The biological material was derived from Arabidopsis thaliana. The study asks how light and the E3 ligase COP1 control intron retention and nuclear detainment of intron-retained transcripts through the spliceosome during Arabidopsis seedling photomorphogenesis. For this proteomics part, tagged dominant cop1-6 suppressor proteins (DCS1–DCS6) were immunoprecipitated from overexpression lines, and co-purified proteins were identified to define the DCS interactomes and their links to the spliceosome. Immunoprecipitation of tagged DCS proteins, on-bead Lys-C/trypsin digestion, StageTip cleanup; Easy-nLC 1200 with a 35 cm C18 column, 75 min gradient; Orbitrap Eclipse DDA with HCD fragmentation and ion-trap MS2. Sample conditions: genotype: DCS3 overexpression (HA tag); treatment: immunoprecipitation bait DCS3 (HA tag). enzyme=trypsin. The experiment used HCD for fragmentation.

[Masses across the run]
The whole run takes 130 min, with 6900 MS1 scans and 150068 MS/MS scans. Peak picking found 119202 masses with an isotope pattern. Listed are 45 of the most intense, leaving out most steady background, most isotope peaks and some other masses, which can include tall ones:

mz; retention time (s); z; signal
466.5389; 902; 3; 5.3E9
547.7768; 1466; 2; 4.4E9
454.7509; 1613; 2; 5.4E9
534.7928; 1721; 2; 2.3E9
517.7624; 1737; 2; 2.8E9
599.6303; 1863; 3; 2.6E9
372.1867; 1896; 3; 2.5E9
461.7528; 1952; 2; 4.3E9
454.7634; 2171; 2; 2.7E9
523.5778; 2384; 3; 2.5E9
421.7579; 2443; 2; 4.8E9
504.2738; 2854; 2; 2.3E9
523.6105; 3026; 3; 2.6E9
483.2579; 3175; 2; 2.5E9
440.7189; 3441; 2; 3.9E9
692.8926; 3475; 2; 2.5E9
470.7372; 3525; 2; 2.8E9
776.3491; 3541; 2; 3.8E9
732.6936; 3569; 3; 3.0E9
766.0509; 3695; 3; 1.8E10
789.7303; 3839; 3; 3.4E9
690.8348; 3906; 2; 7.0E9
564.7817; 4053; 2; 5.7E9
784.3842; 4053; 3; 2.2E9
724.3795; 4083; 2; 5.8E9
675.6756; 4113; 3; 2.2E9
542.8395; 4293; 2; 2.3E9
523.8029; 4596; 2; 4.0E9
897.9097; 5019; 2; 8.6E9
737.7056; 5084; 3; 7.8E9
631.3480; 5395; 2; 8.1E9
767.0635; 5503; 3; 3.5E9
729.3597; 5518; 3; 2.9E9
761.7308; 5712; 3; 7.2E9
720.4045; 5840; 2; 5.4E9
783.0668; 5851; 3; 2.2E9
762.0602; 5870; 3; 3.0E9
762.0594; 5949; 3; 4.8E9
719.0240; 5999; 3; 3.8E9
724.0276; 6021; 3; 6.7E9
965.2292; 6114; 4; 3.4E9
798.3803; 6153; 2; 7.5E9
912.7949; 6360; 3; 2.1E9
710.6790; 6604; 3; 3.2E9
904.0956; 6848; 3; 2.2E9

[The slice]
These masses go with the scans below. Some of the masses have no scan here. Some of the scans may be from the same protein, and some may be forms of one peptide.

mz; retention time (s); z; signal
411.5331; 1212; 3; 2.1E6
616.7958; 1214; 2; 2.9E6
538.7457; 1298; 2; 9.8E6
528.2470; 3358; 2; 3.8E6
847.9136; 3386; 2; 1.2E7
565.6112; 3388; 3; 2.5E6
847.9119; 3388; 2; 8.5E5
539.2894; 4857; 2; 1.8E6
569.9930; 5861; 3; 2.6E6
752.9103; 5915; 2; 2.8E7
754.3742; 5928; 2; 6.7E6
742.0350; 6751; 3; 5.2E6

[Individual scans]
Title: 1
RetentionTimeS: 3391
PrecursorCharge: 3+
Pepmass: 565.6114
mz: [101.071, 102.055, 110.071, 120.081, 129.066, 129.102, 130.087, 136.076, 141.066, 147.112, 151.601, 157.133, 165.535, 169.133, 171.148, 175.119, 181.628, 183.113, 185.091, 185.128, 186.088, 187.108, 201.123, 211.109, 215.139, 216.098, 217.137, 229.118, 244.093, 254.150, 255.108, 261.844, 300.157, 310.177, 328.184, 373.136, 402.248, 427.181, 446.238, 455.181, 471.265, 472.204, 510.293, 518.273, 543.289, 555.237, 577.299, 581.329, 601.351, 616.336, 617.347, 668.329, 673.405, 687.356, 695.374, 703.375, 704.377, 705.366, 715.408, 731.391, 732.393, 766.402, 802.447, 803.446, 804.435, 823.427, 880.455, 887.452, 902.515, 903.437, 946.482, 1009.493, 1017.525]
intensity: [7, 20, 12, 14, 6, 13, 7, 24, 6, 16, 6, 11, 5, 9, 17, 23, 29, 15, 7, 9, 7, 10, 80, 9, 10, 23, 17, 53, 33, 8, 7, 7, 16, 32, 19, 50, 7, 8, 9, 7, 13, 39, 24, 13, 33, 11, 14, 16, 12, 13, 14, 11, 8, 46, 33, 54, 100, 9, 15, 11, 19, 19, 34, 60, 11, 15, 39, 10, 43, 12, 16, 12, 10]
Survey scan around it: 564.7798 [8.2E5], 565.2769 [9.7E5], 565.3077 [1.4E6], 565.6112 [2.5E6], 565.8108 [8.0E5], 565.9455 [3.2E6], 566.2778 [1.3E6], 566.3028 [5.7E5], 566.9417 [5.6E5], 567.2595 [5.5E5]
First choice: NEEVITEGGANASLYK
Conf.: high
Runners-up: none close
From: At1g70770 (F15H11.2, Q9S791)
Peak labels: 147.112 is y1, 310.177 is y2, 510.293 is y4, 581.329 is y5, 695.374 is y6, 766.402 is y7, 823.427 is y8, 880.455 is y9, 1009.493 is y10, 244.093 is b2, 373.136 is b3, 472.204 is b4, 129.102 is y1-H2O, 130.087 is y1-NH3, 455.181 is b4-NH3, 668.329 is b6-H2O, 216.098 is a2, 186.088 is internal GGA, 102.055 is immonium E, 136.076 is immonium Y

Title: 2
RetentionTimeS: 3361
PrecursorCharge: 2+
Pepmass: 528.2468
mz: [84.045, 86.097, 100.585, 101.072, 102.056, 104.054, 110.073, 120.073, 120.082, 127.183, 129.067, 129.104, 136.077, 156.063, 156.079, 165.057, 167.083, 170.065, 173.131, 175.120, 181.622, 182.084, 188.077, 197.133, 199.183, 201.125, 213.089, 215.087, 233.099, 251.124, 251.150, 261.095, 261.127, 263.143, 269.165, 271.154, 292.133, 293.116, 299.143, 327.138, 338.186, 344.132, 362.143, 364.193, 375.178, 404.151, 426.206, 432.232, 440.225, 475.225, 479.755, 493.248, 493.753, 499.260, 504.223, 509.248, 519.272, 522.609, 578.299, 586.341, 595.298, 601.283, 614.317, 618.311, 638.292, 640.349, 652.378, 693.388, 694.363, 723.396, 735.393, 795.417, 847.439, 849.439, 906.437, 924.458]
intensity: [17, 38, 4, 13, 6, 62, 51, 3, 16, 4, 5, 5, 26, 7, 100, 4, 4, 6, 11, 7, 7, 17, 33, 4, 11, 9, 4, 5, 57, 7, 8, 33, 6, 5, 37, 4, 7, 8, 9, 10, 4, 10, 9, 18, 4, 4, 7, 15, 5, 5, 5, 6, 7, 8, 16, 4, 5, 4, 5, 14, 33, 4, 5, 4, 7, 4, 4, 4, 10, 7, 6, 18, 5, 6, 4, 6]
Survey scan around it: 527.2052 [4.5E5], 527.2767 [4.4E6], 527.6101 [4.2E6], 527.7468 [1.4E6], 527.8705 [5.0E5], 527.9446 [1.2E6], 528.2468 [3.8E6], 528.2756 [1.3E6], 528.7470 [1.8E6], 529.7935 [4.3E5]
First choice: METVYYIH
Conf.: high
Runners-up: none close
From: hypothetical protein (At5g48790, A0A178UIU7)
Peak labels: 156.079 is y1, 269.165 is y2, 432.232 is y3, 595.298 is y4, 694.363 is y5, 795.417 is y6, 924.458 is y7, 261.095 is b2, 362.143 is b3, 906.437 is y7-H2O, 344.132 is b3-H2O, 233.099 is a2, 173.131 is internal TV-CO, 201.125 is internal TV, 263.143 is internal VY, 299.143 is internal YY-CO, 327.138 is internal YY, 364.193 is internal TVY, 426.206 is internal VYY, 440.225 is internal YYI, 84.045 is immonium E-H2O, 86.097 is immonium L/I, 102.056 is immonium E, 104.054 is immonium M, 110.073 is immonium H, 136.077 is immonium Y

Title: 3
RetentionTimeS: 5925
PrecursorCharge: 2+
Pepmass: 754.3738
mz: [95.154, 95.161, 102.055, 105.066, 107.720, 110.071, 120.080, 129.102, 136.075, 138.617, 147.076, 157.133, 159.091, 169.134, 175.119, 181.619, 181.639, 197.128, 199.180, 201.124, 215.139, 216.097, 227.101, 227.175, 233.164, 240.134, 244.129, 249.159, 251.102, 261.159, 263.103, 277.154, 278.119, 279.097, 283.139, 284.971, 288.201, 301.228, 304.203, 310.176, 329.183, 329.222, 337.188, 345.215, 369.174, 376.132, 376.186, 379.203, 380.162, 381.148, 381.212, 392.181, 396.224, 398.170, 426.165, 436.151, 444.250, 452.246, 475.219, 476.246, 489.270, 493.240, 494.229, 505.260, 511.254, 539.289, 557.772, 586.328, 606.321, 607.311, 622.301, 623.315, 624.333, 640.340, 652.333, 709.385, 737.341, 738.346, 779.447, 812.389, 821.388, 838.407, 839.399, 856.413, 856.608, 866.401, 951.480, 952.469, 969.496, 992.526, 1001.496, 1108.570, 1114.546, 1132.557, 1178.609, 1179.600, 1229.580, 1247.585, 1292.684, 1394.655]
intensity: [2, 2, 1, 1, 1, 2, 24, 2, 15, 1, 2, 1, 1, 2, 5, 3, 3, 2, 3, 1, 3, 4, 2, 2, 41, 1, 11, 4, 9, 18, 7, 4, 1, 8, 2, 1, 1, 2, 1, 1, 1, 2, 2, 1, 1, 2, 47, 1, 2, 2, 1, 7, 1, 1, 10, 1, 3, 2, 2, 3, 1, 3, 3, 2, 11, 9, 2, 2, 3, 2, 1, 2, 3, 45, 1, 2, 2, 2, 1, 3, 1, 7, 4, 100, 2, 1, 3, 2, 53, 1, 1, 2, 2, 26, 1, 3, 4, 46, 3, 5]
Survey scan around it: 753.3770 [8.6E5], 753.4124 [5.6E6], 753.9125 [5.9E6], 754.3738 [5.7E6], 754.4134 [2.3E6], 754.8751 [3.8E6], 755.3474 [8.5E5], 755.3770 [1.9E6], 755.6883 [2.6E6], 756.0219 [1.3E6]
First choice: unidentified

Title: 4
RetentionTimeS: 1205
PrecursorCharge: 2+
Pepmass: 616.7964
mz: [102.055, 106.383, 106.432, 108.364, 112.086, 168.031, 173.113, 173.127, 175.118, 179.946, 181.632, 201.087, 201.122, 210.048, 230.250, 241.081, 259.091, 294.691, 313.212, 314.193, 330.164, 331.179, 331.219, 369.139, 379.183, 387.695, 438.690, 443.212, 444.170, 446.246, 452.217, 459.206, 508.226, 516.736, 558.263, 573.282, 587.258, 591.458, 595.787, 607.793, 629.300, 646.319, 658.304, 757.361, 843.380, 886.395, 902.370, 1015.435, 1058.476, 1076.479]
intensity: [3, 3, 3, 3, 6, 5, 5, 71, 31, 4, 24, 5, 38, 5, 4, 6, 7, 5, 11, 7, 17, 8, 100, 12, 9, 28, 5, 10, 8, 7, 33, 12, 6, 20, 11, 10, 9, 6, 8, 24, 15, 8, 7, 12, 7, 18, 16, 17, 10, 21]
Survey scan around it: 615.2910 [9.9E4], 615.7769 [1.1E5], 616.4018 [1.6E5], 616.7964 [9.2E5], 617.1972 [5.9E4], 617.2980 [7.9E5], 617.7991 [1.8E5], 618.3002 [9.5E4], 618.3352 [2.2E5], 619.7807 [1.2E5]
First choice: SLEEQAEDRR
Conf.: high
Runners-up: none close
From: At1g70770 (F15H11.2, Q9S791)
Peak labels: 175.118 is y1, 331.219 is y2, 446.246 is y3, 646.319 is y5, 387.695 is y6++, 452.217 is y7++, 516.736 is y8++, 573.282 is y9++, 201.122 is b2, 330.164 is b3, 459.206 is b4, 658.304 is b6, 902.370 is b8, 1058.476 is b9, 314.193 is y2-NH3, 558.263 is y4-NH3, 629.300 is y5-NH3, 757.361 is y6-NH3, 379.183 is y6-NH3++, 886.395 is y7-NH3, 443.212 is y7-H2O++, 1015.435 is y8-NH3, 508.226 is y8-NH3++, 173.127 is a2, 607.793 is precursor-H2O++, 201.087 is internal AE, 241.081 is internal EE-H2O, 259.091 is internal EE, 444.170 is internal QAED, 102.055 is immonium E, 112.086 is immonium R-NH3

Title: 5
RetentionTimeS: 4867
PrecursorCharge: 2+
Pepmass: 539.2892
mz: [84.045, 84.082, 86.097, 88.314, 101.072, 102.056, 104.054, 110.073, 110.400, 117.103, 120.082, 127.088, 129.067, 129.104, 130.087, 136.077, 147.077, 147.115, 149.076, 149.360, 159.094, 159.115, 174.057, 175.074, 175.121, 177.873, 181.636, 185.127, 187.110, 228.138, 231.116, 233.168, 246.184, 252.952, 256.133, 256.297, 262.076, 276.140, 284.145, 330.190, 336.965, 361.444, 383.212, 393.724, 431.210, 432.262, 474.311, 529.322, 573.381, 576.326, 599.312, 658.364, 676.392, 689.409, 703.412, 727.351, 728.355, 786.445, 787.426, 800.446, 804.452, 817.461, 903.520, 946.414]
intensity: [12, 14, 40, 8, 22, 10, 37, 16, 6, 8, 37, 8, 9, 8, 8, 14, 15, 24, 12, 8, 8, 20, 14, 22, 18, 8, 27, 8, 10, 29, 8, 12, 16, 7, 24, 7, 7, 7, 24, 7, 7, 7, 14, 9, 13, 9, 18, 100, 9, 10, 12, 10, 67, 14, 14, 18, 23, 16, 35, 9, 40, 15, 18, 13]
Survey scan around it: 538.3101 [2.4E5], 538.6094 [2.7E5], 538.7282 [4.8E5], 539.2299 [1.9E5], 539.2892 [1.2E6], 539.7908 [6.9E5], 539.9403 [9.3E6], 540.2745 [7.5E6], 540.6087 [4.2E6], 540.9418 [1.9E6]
First choice: SSVQFPWVK
Conf.: high
Runners-up: none close
From: At1g70770 (F15H11.2, Q9S791)
Peak labels: 147.115 is y1, 246.184 is y2, 432.262 is y3, 529.322 is y4, 676.392 is y5, 804.452 is y6, 903.520 is y7, 175.074 is b2, 129.104 is y1-H2O, 130.087 is y1-NH3, 330.190 is y5-NH3++, 787.426 is y6-NH3, 256.133 is b3-H2O, 147.077 is a2, 383.212 is internal PWV, 431.210 is internal FPW, 84.045 is immonium Q-NH3, 84.082 is immonium K-NH3, 101.072 is immonium Q, 120.082 is immonium F, 159.094 is immonium W

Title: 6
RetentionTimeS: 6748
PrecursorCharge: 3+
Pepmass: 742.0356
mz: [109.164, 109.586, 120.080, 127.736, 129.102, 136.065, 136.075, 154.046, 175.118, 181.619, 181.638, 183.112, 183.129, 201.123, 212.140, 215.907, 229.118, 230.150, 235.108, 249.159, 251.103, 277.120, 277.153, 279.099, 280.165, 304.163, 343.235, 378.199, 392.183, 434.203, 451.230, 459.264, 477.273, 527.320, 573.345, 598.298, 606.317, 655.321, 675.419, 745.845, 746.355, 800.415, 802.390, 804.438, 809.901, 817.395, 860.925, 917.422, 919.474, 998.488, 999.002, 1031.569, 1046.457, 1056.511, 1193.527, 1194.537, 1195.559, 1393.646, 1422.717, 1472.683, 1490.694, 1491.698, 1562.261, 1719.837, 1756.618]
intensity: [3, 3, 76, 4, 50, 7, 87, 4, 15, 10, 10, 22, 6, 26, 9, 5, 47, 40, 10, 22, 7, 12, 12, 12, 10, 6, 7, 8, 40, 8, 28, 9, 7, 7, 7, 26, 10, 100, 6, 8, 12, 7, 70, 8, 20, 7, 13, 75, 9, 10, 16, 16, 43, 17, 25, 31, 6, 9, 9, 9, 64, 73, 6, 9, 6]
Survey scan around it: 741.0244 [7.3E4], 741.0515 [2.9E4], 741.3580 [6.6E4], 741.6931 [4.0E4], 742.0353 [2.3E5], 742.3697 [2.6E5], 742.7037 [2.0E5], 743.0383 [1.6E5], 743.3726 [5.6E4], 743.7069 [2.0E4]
First choice: LDYLTKPSLFEDFGFFER
Conf.: high
Runners-up: none close
From: hypothetical protein (At5g48790, A0A178UIU7)
Peak labels: 175.118 is y1, 304.163 is y2, 451.230 is y3, 598.298 is y4, 655.321 is y5, 802.390 is y6, 917.422 is y7, 1046.457 is y8, 1193.527 is y9, 1393.646 is y11, 1490.694 is y12, 745.845 is y12++, 809.901 is y13++, 1719.837 is y14, 998.488 is y16++, 229.118 is b2, 392.183 is b3, 606.317 is b5, 1031.569 is b9, 1422.717 is b12, 434.203 is y3-NH3, 1472.683 is y12-H2O, 201.123 is a2, 212.140 is internal TK-H2O, 230.150 is internal TK, 249.159 is internal YL-CO, 251.103 is internal DY-CO, 277.120 is internal FE, 277.153 is internal YL, 279.099 is internal DY, 343.235 is internal LTK, 120.080 is immonium F, 136.075 is immonium Y, 1194.537 is y9 13C, 1491.698 is y12 13C

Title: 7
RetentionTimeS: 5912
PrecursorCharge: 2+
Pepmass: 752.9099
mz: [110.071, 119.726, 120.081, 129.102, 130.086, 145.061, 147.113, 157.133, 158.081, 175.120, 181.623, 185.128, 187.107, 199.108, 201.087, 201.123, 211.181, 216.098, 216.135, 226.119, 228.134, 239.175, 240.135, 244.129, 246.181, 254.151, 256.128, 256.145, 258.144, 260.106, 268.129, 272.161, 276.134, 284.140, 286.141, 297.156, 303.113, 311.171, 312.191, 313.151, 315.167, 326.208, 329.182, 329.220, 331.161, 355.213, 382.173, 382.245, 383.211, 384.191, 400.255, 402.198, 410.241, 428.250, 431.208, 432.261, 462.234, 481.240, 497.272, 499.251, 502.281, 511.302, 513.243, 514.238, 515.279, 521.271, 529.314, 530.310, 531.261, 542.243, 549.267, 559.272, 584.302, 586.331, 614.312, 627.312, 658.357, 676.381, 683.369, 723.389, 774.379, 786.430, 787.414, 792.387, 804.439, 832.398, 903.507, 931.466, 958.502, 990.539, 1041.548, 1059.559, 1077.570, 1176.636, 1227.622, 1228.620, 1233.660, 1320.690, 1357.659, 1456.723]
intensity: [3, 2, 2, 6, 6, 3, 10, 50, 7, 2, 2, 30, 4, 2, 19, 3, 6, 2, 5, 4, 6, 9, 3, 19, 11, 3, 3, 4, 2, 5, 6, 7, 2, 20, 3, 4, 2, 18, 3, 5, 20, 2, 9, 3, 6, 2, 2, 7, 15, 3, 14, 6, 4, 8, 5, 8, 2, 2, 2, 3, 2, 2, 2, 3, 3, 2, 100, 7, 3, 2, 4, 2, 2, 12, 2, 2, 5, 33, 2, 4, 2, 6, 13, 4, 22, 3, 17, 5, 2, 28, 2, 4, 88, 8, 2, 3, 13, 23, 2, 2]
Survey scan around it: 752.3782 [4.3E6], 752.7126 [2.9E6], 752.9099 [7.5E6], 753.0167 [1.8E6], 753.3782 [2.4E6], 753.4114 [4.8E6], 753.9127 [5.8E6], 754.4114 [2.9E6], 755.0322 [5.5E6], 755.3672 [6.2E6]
Relative to scan 5, the neutral mass is about 427.24 Da heavier. Shared peaks include scan 5's y1, y2, y3, y4, y5, y6 and y7.
First choice: ALSGVSSVQFPWVK
Conf.: high
Runners-up: none close
From: At1g70770 (F15H11.2, Q9S791)
Peak labels: 147.113 is y1, 246.181 is y2, 432.261 is y3, 529.314 is y4, 676.381 is y5, 804.439 is y6, 903.507 is y7, 990.539 is y8, 1077.570 is y9, 1176.636 is y10, 1233.660 is y11, 1320.690 is y12, 185.128 is b2, 272.161 is b3, 329.182 is b4, 428.250 is b5, 515.279 is b6, 129.102 is y1-H2O, 130.086 is y1-NH3, 511.302 is y4-H2O, 787.414 is y6-NH3, 1059.559 is y9-H2O, 254.151 is b3-H2O, 311.171 is b4-H2O, 410.241 is b5-H2O, 497.272 is b6-H2O, 584.302 is b7-H2O, 683.369 is b8-H2O, 958.502 is b10-H2O, 157.133 is a2, 400.255 is a5, 145.061 is internal SG, 187.107 is internal VS, 201.123 is internal LS, 226.119 is internal SGV-H2O, 228.134 is internal VQ, 240.135 is internal LSG-H2O, 244.129 is internal SGV, 256.145 is internal PW-CO, 258.144 is internal LSG, 276.134 is internal QF, 284.140 is internal PW, 297.156 is internal SVQ-H2O, 315.167 is internal SVQ, 331.161 is internal SGVS, 402.198 is internal SSVQ, 431.208 is internal FPW, 462.234 is internal SVQF, 120.081 is immonium F

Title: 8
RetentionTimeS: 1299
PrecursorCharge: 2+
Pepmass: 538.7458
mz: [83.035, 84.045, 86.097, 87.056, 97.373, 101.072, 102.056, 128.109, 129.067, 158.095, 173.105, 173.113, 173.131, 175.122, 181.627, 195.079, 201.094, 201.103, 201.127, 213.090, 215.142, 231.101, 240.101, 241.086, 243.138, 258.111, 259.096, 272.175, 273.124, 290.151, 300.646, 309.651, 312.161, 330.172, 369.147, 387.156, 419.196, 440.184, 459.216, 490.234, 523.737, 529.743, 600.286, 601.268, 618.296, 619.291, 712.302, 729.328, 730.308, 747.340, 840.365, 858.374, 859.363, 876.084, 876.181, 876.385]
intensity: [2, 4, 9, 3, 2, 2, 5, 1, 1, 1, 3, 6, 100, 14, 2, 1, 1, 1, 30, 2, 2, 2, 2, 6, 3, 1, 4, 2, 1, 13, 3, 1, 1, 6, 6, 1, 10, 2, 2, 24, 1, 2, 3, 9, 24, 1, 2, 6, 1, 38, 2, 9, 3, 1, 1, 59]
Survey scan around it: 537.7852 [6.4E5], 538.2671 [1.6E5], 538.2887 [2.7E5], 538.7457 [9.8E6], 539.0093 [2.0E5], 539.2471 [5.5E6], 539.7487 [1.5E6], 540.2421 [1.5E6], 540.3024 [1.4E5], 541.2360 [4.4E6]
Compared with scan 4, the neutral mass is about 156.10 Da lighter. Shared peaks include scan 4's b2, b3, b4 and y1. Shifted by that mass, divided by the ion's charge: that scan's y3 to 290.151 (y2 here), y6++ to 309.651 (y5++ here).
First choice: SLEEQAEDR
Conf.: high
Runners-up: none close
From: At1g70770 (F15H11.2, Q9S791)
Peak labels: 175.122 is y1, 290.151 is y2, 419.196 is y3, 490.234 is y4, 618.296 is y5, 309.651 is y5++, 747.340 is y6, 876.385 is y7, 201.127 is b2, 330.172 is b3, 459.216 is b4, 158.095 is y1-NH3, 273.124 is y2-NH3, 600.286 is y5-H2O, 601.268 is y5-NH3, 300.646 is y5-H2O++, 729.328 is y6-H2O, 730.308 is y6-NH3, 858.374 is y7-H2O, 859.363 is y7-NH3, 312.161 is b3-H2O, 173.131 is a2, 215.142 is internal LE-CO, 231.101 is internal EE-CO, 240.101 is internal EQ-H2O, 241.086 is internal EE-H2O, 243.138 is internal LE, 258.111 is internal EQ, 259.096 is internal EE, 369.147 is internal EEQ-H2O, 387.156 is internal EEQ, 84.045 is immonium E-H2O, 86.097 is immonium L/I, 101.072 is immonium Q, 102.056 is immonium E

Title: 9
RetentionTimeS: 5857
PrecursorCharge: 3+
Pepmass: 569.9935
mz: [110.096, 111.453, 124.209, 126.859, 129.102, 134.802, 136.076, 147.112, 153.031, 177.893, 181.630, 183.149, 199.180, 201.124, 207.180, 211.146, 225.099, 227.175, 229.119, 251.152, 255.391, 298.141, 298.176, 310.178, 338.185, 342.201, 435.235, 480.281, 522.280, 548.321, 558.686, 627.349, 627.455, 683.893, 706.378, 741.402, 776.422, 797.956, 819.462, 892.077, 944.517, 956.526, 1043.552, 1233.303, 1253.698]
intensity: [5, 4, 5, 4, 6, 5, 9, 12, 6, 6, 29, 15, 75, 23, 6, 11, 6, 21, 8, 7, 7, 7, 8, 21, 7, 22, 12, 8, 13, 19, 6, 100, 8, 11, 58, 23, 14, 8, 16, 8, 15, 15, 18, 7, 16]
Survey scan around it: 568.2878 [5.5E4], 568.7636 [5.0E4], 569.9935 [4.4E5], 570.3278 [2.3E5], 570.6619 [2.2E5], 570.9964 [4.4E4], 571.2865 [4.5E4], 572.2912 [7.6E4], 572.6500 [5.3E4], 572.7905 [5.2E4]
First choice: LIDIPLSHIPEAVYK
Conf.: high
Runners-up: none close
From: a variant or close relative of At1g70770 (F15H11.2, Q9S791)
Peak labels: 147.112 is y1, 310.178 is y2, 480.281 is y4, 706.378 is y6, 819.462 is y7, 956.526 is y8, 1043.552 is y9, 522.280 is y9++, 1253.698 is y11, 627.349 is y11++, 683.893 is y12++, 741.402 is y13++, 797.956 is y14++, 227.175 is b2, 342.201 is b3, 129.102 is y1-H2O, 199.180 is a2, 183.149 is internal IP-CO, 201.124 is internal LS, 211.146 is internal IP, 225.099 is internal SH, 229.119 is internal ID, 251.152 is internal HI, 298.141 is internal PEA, 298.176 is internal PLS, 338.185 is internal LSH, 435.235 is internal PLSH, 548.321 is internal PLSHI, 136.076 is immonium Y

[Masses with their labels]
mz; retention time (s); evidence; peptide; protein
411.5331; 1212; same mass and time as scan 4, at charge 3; SLEEQAEDRR; F15H11.2
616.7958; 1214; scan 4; SLEEQAEDRR; F15H11.2
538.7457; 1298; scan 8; SLEEQAEDR; F15H11.2
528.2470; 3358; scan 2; METVYYIH; hypothetical protein (A0A178UIU7)
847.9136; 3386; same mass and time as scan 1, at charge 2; NEEVITEGGANASLYK; F15H11.2
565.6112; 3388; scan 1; NEEVITEGGANASLYK; F15H11.2
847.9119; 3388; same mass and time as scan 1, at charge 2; NEEVITEGGANASLYK; F15H11.2
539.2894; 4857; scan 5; SSVQFPWVK; F15H11.2
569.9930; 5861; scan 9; LIDIPLSHIPEAVYK; a variant or close relative of F15H11.2
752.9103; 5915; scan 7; ALSGVSSVQFPWVK; F15H11.2
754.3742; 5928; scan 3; not assigned; -
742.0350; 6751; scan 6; LDYLTKPSLFEDFGFFER; hypothetical protein (A0A178UIU7)

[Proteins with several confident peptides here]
- Scans 1, 4, 5, 7, 8 and 9: 6 peptides of At1g70770 (F15H11.2, Q9S791) or of its close relatives.
- Scans 2 and 6: 2 peptides of hypothetical protein (At5g48790, A0A178UIU7). These scans cover residues 163-180 and 258-265 of its 316 residues.